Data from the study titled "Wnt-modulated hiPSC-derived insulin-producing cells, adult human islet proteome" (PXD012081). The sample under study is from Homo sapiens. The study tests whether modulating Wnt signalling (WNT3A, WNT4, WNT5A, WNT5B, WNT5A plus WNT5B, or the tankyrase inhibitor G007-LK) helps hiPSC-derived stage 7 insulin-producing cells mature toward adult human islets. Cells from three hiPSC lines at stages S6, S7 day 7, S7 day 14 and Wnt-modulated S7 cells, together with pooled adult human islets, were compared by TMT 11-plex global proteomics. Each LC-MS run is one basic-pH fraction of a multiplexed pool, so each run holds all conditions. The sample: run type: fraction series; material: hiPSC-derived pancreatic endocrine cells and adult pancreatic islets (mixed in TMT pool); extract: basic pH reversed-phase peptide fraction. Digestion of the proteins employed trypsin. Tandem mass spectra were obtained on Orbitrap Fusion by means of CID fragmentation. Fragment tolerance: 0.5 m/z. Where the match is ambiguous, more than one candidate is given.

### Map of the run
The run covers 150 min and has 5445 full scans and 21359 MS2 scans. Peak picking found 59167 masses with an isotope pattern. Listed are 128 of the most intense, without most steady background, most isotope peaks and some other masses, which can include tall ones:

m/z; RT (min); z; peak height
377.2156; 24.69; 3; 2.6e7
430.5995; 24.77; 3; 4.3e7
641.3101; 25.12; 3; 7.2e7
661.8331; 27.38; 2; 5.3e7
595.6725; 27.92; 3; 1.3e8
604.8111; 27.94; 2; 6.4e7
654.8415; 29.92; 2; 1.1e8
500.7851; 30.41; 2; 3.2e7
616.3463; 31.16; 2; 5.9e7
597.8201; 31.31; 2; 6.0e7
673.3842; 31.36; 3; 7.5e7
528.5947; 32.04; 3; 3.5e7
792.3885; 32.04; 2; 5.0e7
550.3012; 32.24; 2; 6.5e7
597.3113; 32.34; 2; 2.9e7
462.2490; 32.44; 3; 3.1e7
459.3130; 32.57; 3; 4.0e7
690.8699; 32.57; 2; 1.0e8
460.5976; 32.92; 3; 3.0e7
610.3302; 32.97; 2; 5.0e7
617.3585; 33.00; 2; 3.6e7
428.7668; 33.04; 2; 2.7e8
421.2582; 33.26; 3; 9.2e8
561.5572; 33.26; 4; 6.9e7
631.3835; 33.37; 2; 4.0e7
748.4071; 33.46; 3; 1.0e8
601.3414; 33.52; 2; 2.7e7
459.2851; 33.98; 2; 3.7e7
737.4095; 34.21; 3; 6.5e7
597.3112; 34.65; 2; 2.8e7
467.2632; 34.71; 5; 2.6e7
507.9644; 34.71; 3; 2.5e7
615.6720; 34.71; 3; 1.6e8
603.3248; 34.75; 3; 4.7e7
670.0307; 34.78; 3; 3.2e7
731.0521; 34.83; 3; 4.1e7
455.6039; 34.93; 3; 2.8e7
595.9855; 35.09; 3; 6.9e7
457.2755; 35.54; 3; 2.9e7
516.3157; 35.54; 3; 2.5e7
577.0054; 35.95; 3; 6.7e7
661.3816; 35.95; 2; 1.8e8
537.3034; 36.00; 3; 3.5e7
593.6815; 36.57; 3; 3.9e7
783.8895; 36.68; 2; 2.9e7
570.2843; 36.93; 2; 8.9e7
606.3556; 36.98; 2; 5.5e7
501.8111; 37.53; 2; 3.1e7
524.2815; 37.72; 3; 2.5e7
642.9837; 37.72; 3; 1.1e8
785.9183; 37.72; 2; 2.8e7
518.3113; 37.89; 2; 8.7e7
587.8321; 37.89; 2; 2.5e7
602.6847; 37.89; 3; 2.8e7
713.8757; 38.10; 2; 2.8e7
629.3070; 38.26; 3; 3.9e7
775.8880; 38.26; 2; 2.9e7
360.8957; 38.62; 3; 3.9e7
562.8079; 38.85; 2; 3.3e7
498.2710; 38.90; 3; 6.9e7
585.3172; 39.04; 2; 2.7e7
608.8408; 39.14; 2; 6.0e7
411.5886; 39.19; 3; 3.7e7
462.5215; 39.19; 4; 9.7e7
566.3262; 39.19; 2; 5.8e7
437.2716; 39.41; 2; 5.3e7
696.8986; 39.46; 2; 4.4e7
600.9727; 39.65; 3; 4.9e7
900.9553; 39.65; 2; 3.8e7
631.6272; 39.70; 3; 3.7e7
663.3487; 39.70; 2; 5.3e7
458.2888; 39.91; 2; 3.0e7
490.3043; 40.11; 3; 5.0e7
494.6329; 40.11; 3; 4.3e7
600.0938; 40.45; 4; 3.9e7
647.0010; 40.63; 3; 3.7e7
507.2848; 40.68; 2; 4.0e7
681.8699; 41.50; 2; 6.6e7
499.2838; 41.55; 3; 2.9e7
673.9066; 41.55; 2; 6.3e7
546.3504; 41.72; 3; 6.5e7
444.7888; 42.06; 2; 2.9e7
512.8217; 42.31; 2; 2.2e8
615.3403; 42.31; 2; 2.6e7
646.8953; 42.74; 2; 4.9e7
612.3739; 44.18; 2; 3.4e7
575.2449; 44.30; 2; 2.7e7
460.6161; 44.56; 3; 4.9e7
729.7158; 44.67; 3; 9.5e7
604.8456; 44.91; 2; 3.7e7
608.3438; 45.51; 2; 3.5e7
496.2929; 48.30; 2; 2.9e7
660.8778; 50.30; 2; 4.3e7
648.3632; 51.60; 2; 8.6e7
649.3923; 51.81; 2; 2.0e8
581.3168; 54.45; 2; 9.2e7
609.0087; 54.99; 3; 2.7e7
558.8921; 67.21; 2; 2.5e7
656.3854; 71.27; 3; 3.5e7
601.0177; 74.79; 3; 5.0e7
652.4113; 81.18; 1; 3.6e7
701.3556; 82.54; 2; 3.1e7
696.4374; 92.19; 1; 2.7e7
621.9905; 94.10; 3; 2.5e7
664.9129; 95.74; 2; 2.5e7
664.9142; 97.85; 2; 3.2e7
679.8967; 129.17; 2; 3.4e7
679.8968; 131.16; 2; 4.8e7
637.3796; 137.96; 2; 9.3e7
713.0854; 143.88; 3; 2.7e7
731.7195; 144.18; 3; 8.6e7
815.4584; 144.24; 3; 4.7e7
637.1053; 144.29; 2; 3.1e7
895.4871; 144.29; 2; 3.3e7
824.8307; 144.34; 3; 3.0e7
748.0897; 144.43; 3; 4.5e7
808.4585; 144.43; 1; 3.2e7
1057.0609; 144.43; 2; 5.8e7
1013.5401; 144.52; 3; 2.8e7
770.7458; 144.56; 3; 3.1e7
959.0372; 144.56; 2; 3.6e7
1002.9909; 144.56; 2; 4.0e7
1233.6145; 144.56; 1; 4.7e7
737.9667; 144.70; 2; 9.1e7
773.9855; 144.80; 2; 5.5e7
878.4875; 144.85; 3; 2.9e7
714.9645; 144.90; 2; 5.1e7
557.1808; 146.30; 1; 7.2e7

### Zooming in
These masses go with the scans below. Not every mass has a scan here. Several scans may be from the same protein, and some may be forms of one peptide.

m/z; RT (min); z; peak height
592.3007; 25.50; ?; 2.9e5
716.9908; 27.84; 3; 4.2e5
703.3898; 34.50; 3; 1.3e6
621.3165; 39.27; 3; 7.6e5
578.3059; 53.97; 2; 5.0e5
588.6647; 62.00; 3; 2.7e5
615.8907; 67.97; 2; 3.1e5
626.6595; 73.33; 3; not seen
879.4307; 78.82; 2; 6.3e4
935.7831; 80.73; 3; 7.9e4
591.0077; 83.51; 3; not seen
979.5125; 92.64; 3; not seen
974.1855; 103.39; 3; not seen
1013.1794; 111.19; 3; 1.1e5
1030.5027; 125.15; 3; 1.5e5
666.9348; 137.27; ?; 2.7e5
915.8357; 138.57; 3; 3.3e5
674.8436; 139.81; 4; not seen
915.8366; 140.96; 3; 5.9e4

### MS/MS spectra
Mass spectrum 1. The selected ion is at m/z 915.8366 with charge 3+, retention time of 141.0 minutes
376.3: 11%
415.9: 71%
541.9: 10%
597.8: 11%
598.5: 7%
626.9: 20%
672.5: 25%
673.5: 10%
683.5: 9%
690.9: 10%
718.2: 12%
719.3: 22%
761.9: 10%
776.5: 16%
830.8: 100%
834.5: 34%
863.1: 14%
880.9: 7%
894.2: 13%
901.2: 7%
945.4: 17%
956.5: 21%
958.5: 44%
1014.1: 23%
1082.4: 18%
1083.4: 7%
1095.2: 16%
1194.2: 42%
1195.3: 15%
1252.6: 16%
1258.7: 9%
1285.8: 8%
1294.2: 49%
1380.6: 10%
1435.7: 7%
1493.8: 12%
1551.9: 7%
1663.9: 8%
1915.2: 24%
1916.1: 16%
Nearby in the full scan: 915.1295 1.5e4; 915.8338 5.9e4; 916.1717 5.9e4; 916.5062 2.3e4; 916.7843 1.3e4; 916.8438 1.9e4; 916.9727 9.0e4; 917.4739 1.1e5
Possible peptides: {"(+229.16)-ESGTDDFNVWIGLHDPK(+229.16)K(+229.16)": "99%"}
Annotated peaks: y3 (830.8); y3^2+ (415.9); b15^2+ (958.5); y17^2+ (1194.2); b6 (834.5); y13^2+ (1014.1); b5 (719.3); y12^2+ (956.5); y7^2+ (626.9); y5 (1082.4); y4 (945.4); b8 (1095.2); y9^2+ (776.5); y7 (1252.6); b11 (1493.8); b9^2+ (597.8); y1 (376.3); b10^2+ (690.9); b10 (1380.6); y5^2+ (541.9); y8^2+ (683.5); b13 (1663.9); y6^2+ (598.5); y5 isotope (1083.4); y9 (1551.9); b14^2+ (901.2)

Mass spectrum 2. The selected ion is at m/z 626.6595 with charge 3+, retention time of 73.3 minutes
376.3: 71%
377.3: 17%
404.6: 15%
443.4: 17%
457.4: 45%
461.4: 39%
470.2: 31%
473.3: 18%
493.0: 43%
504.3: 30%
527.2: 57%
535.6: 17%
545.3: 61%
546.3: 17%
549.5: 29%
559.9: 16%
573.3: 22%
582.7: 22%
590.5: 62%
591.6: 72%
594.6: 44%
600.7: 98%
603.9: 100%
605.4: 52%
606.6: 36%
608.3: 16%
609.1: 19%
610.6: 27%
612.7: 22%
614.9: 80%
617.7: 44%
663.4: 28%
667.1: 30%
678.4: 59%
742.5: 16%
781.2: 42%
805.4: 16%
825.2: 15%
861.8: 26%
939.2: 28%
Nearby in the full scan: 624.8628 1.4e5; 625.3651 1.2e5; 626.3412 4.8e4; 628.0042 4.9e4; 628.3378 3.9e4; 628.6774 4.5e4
Possible peptides: {"(+229.16)-RGFPPEAINNFC(+57.02)AR": "99%"}
Annotated peaks: b6^2+ (457.4); b7^2+ (493.0); y6 (781.2); y5 (667.1); b8^2+ (549.5); b10^2+ (663.4); b3-NH3 (573.3); b2 (443.4)

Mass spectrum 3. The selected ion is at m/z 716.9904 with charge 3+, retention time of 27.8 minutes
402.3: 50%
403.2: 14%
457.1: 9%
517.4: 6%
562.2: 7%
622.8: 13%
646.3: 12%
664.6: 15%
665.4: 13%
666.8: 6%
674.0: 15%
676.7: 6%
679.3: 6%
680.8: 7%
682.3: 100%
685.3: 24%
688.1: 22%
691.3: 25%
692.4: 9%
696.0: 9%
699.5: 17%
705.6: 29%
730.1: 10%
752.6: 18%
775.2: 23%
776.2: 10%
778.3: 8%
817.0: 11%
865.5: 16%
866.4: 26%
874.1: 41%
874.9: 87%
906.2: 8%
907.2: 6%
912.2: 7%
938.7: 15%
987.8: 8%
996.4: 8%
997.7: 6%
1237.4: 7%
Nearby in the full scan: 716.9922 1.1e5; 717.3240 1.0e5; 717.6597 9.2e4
Possible peptides: {"(+229.16)-FNAESQGC(+57.02)NHEEDAGVR": "99%"}
Annotated peaks: y4 (402.3); b13^2+ (874.1); b4 (691.3); y7 (775.2); b10^2+ (688.1); b11^2+ (752.6); b13-H2O^2+ (865.5); b15^2+ (938.7); y4 isotope (403.2); y6 (646.3); b12^2+ (817.0); y13^2+ (730.1); y7 isotope (776.2); y8^2+ (457.1); b4 isotope (692.4); b16^2+ (987.8); b5 (778.3); b6 (906.2); y8 (912.2); b9 (1237.4); y5 (517.4)

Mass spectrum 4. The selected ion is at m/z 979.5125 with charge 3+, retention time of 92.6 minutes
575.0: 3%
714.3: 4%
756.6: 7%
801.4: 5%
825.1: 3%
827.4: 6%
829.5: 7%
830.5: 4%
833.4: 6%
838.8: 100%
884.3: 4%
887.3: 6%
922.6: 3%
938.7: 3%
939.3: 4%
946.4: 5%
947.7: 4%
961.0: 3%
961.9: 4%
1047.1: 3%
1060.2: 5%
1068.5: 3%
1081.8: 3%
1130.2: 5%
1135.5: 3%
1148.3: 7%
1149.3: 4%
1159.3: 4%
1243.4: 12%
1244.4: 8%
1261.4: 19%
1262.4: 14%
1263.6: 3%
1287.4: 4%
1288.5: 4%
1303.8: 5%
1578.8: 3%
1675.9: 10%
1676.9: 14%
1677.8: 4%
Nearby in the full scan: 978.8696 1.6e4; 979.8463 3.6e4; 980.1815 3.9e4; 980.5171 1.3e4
Possible peptides: {"(+229.16)-TPQTVAGYTIPPGHQVC(+57.02)VSPTVNQR": "99%"}
Annotated peaks: y15^2+ (838.8); b10 (1261.4); b10 isotope (1262.4); b10-H2O (1243.4); y15 (1675.9); b10-H2O isotope (1244.4); b6 (827.4); y24^2+ (1303.8); y7 (801.4); y6 (714.3); y11 (1287.4); b7 (884.3); y11 isotope (1288.5); b18^2+ (1068.5); y14 (1578.8)

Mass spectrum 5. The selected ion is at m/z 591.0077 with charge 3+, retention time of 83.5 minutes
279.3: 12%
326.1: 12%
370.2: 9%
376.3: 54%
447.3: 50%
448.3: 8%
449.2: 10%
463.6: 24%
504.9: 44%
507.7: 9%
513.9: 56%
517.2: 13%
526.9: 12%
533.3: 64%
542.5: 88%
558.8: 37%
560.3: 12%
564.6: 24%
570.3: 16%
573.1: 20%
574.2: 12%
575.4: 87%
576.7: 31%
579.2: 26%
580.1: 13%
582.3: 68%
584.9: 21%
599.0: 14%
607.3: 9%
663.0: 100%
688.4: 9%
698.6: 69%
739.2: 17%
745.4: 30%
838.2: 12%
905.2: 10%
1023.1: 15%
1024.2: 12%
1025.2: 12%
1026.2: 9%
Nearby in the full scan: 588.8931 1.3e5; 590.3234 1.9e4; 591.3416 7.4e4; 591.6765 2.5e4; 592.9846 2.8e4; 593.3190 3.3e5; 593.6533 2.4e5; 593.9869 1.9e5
Possible peptides: {"(+229.16)-QHMLWTGIQAK(+229.16)": "99%"}
Annotated peaks: b9^2+ (663.0); b7^2+ (542.5); y3 (575.4); b10^2+ (698.6); b7-H2O^2+ (533.3); b6^2+ (513.9); y1 (376.3); y2 (447.3); b6-H2O^2+ (504.9); y5 (745.4); b5^2+ (463.6); b8^2+ (599.0); y7^2+ (517.2); b4^2+ (370.2); y4 (688.4); y2 isotope (448.3)

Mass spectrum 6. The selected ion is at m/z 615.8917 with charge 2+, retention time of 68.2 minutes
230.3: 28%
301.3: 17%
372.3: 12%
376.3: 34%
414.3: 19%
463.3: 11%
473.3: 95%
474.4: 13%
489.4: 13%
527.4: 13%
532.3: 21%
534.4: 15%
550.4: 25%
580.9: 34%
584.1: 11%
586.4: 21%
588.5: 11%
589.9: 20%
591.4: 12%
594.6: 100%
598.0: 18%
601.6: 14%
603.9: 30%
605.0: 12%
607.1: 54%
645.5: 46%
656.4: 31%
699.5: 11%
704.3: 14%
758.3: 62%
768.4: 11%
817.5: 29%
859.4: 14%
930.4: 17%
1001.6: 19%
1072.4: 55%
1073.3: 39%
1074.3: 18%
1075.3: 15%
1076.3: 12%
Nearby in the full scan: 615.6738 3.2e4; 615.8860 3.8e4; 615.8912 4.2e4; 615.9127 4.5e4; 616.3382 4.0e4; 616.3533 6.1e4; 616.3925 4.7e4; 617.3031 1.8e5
Possible peptides: {"(+229.16)-AAC(+57.02)LLPK(+229.16)": "85%", "(+229.16)-AGMPLRK(+229.16)": "10%"}
The evidence is split between these peptides.
Annotated peaks under the best match: y2 (473.3); p-H2O^2+ (607.1); b4 (645.5); y1 (376.3); y3 (586.4); b3 (532.3); b1 (301.3); y2 isotope (474.4); b2 (372.3); y4 (699.5)

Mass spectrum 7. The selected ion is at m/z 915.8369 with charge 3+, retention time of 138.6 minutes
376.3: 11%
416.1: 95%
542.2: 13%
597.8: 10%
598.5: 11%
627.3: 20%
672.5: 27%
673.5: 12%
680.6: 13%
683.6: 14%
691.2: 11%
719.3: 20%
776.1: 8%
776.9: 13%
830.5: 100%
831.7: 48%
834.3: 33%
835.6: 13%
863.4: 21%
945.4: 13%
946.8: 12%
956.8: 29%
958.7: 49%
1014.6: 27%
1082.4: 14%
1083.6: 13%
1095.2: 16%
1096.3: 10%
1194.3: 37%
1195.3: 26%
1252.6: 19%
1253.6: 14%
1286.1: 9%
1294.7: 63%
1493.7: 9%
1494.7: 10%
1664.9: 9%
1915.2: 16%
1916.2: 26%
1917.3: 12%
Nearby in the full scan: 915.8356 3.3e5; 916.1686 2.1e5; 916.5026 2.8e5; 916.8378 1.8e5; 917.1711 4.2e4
Same precursor as scan 1, but 2 min earlier. Shared peaks include that scan's y4, y5, y6^2+, y7, y8^2+, y9^2+, y12^2+ and y13^2+.
Possible peptides: {"(+229.16)-ESGTDDFNVWIGLHDPK(+229.16)K(+229.16)": "99%"}
Annotated peaks: y3 (830.5); y3^2+ (416.1); b15^2+ (958.7); y3 isotope (831.7); b9 or y17^2+ (1194.3); b6 (834.3); y12^2+ (956.8); y13^2+ (1014.6); b5 (719.3); y7 (1252.6); b8 (1095.2); y7 isotope (1253.6); y5 (1082.4); y8^2+ (683.6); y4 (945.4); y9^2+ (776.9); b10^2+ or a5 (691.2); y6^2+ (598.5); b9^2+ (597.8); b11 isotope (1494.7); b8 isotope (1096.3); b11 (1493.7)

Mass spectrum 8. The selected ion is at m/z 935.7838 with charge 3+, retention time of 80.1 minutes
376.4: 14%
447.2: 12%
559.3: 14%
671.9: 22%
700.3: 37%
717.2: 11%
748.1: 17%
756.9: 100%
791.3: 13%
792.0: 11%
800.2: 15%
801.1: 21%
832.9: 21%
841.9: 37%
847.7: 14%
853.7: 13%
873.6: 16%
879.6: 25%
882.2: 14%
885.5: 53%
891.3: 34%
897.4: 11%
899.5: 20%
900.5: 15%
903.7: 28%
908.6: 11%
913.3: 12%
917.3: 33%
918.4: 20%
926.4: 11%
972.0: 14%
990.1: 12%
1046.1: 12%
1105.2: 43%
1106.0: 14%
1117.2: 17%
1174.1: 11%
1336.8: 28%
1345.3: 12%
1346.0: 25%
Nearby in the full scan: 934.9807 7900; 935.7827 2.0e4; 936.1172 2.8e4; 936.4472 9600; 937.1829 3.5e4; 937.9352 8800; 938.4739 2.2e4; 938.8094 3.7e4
Possible peptides: {"(+229.16)-GGNTGTSGGQAGPAGLSTPSTSTSNN(+0.98)SLP": "40%", "(+229.16)-GGNTGTSGGQAGPAGLSTPSTSTSN(+0.98)NSLP": "40%"}
Localization is not certain.
Annotated peaks under the best match: b16^2+ (756.9); y11 (1105.2); b15^2+ (700.3); b18-H2O^2+ (841.9); b28-H2O^2+ (1336.8); b28^2+ (1346.0); b14^2+ (671.9); b19^2+ (899.5); b17^2+ (800.2); b4 or b11^2+ (559.3); y11 isotope (1106.0); b17-H2O^2+ (791.3); b6 (717.2)

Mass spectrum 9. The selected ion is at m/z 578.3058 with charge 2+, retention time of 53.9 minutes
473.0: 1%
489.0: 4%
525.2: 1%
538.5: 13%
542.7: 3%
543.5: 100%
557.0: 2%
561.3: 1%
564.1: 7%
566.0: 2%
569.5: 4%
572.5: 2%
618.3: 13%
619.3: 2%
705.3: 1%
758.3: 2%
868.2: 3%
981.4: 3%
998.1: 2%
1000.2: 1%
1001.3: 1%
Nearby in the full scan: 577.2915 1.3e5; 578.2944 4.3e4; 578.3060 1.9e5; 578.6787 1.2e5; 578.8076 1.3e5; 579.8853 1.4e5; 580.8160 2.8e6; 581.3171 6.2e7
Possible peptides: {"(+229.16)-C(+57.02)LDSYLR": "99%"}
Annotated peaks: y4 (538.5); b3 (618.3); b5 (868.2); b6 (981.4); b3 isotope (619.3); b4 (705.3)

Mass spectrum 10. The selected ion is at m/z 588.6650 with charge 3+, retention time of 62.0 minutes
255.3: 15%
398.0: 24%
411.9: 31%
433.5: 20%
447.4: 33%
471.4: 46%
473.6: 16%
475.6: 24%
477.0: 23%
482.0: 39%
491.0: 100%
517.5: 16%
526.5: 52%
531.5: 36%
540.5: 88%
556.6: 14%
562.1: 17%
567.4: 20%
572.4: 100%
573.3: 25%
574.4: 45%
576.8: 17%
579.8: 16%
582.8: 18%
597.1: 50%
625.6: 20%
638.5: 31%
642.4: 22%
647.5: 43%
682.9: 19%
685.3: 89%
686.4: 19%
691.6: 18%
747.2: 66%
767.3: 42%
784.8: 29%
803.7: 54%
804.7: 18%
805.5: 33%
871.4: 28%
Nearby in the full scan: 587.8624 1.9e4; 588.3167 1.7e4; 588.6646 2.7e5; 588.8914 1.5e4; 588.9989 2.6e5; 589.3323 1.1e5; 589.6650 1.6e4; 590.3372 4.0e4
Possible peptides: {"(+229.16)-RC(+57.02)LYASVLTAQPR": "99%"}
Annotated peaks: b6^2+ (491.0); y5 (572.4); y6 (685.3); b7^2+ (540.5); b11^2+ (747.2); b8^2+ (597.1); y4 (471.4); b9^2+ (647.5); b5^2+ (447.4); b4^2+ (411.9); y8 (871.4); y5 isotope (573.3); b3-NH3 (642.4); b10^2+ (682.9); y6 isotope (686.4); p-H2O^3+ (582.8); y2-NH3 (255.3)

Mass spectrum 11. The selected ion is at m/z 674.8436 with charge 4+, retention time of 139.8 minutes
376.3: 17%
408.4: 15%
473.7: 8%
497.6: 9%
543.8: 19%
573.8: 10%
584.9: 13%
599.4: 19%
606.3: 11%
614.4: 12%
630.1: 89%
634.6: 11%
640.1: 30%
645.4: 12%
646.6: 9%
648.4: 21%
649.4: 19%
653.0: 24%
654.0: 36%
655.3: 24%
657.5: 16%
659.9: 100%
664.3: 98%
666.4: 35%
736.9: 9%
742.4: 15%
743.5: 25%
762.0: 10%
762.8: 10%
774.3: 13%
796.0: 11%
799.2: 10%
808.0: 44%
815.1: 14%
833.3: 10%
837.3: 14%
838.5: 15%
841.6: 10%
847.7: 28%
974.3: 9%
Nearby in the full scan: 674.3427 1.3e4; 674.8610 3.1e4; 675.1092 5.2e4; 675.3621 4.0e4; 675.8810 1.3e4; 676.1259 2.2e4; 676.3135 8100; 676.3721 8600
Possible peptides: unidentified

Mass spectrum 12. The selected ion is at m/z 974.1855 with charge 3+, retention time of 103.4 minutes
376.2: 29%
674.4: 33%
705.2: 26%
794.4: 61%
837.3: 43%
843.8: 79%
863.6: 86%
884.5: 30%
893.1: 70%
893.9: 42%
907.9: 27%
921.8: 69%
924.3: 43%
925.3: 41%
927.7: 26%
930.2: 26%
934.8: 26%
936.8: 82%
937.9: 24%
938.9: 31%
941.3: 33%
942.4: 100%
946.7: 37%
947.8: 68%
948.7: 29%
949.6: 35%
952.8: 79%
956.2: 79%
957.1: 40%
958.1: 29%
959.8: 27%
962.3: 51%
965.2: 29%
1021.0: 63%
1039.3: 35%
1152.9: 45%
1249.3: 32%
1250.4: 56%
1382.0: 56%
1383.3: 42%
Possible peptides: {"(+229.16)-AMSYK(+229.16)PIC(+57.02)PTC(+57.02)QTSYGIQK(+229.16)": "99%"}
Annotated peaks: y13^2+ (893.1); b16^2+ (1152.9); y5 (837.3); y6 (924.3); b5 (1039.3); y4 (674.4); y14^2+ (941.3); b11^2+ (884.5); y1 (376.2); b8^2+ (705.2)

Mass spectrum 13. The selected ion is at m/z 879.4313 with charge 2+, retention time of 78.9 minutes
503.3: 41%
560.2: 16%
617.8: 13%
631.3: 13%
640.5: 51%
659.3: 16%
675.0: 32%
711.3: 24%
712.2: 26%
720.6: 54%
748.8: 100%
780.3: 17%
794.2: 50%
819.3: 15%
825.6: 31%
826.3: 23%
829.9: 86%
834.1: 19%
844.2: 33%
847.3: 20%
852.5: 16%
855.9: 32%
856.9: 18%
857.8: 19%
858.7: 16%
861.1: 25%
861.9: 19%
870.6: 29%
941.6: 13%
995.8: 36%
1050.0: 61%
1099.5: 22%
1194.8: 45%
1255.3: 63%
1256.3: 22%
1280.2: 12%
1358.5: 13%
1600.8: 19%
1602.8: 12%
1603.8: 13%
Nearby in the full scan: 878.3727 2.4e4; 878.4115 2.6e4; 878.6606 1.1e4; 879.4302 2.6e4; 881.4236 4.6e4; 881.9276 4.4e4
Possible peptides: {"(+229.16)-GLC(+57.02)VC(+57.02)SSFDQTVR": "99%"}
Annotated peaks: y4 (503.3); p-H2O^2+ (870.6); y9 (1099.5); y7 (852.5); b4 (659.3); b3 (560.2); b5 (819.3); a4 (631.3); y11 (1358.5)

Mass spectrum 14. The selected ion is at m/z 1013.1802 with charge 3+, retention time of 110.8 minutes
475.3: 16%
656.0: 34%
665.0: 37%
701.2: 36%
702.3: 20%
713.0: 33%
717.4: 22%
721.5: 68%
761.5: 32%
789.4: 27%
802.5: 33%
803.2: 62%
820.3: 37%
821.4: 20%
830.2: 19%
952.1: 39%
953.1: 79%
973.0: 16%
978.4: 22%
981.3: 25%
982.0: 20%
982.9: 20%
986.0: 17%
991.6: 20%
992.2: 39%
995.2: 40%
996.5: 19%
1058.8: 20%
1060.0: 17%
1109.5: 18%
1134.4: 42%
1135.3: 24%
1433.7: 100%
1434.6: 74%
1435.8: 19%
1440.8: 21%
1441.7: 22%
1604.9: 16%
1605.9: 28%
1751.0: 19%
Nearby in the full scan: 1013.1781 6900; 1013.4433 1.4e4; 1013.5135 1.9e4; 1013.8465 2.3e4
Possible peptides: {"(+229.16)-ERADEPQWSLYPSDSQVSEEVK(+229.16)": "99%"}
Annotated peaks: y11 (1433.7); y11 isotope (1434.6); b10^2+ (721.5); b11^2+ (803.2); y8 (1134.4); b14^2+ (952.1); y15^2+ (992.2); b9^2+ (665.0); y5 (820.3); b4 (701.2); y8 isotope (1135.3); b10 (1441.7); y11^2+ (717.4); b4 isotope (702.3); y5 isotope (821.4); b5 (830.2); b17^2+ (1109.5); y2 (475.3); b11 (1604.9)

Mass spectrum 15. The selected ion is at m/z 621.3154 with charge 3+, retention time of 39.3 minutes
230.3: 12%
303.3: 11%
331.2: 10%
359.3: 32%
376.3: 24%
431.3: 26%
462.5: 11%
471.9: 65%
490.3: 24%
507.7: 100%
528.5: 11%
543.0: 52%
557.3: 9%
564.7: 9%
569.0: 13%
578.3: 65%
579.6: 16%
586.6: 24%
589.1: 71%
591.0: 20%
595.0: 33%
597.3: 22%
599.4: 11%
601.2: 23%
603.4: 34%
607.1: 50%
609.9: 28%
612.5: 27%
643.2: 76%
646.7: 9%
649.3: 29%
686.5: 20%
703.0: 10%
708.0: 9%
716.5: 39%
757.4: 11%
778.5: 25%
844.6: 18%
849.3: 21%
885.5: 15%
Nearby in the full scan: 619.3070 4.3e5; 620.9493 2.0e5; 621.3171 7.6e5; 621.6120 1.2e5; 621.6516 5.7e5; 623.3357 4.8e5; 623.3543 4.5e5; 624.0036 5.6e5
Possible peptides: {"(+229.16)-QAGAEAQGAAEAFQQR": "99%"}
Annotated peaks: b9^2+ (507.7); b12^2+ (643.2); y11^2+ (589.1); y4 (578.3); b8^2+ (471.9); b10^2+ (543.0); b11^2+ (607.1); b13^2+ (716.5); y5 (649.3); y3 (431.3); y6 (778.5); y7 (849.3); b5 (686.5); b15^2+ (844.6); b7 (885.5); b6 (757.4); y2 (303.3); b4 (557.3)

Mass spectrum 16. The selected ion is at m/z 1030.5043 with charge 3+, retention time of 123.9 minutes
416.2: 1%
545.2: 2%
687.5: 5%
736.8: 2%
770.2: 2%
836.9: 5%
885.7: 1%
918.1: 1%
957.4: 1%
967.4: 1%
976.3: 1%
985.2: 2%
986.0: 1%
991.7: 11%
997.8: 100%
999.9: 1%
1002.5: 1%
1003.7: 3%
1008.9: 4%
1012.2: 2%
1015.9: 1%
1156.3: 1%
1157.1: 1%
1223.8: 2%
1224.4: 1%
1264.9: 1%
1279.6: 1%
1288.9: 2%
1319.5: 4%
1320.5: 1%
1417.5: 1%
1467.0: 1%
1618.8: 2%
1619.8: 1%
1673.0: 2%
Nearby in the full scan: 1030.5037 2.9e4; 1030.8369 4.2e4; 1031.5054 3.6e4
Possible peptides: {"(+229.16)-ADEPQWSLYPSDS(+79.97)QVSEEVK(+229.16)TR": "55%", "(+229.16)-ADEPQWSLYPSDSQVS(+79.97)EEVK(+229.16)TR": "20%", "(+229.16)-ADEPQWSLYPSDSQVSEEVK(+229.16)T(+79.97)R": "10%"}
Localization is not certain.
Annotated peaks under the best match: p-H3PO4^3+ (997.8); y10-H3PO4^2+ (687.5); y13-H3PO4^2+ (836.9); b9 (1319.5); b12 (1618.8); b12 isotope (1619.8); b9 isotope (1320.5)

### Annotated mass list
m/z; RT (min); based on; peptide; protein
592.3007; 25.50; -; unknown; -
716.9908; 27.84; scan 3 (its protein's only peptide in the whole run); (+229.16)-FNAESQGC(+57.02)NHEEDAGVR; LOXL2 (rests on one peptide)
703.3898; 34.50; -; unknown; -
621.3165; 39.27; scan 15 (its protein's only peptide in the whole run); (+229.16)-QAGAEAQGAAEAFQQR; VILL (rests on one peptide)
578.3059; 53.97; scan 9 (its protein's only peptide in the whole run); (+229.16)-C(+57.02)LDSYLR; ASCC2 (rests on one peptide)
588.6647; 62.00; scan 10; (+229.16)-RC(+57.02)LYASVLTAQPR; EEF2
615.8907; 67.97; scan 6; (+229.16)-AAC(+57.02)LLPK(+229.16); ALB
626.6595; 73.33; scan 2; (+229.16)-RGFPPEAINNFC(+57.02)AR; QARS1
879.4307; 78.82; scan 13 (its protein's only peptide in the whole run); (+229.16)-GLC(+57.02)VC(+57.02)SSFDQTVR; DNAAF10 (rests on one peptide)
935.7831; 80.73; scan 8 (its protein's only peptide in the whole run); (+229.16)-GGNTGTSGGQAGPAGLSTPSTSTSNN(+0.98)SLP (only a guess); ARID3A, if the peptide is right (rests on one peptide)
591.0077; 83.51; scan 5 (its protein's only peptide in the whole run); (+229.16)-QHMLWTGIQAK(+229.16); POLR3E (rests on one peptide)
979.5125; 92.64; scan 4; (+229.16)-TPQTVAGYTIPPGHQVC(+57.02)VSPTVNQR; CYP51A1
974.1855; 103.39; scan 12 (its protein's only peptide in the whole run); (+229.16)-AMSYK(+229.16)PIC(+57.02)PTC(+57.02)QTSYGIQK(+229.16); DTX3L (rests on one peptide)
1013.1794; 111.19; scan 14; (+229.16)-ERADEPQWSLYPSDSQVSEEVK(+229.16); CHGB
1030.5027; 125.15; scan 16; (+229.16)-ADEPQWSLYPSDS(+79.97)QVSEEVK(+229.16)TR (site uncertain); CHGB
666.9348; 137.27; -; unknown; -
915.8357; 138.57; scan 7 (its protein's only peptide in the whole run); (+229.16)-ESGTDDFNVWIGLHDPK(+229.16)K(+229.16); REG1A (rests on one peptide)
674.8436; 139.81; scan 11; unknown; -
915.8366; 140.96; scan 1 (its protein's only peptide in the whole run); (+229.16)-ESGTDDFNVWIGLHDPK(+229.16)K(+229.16); REG1A (rests on one peptide)

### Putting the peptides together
- Scans 14 and 16: 2 peptides of Secretogranin-1 (CHGB, P05060). These scans cover residues 132-155 of its 677 residues.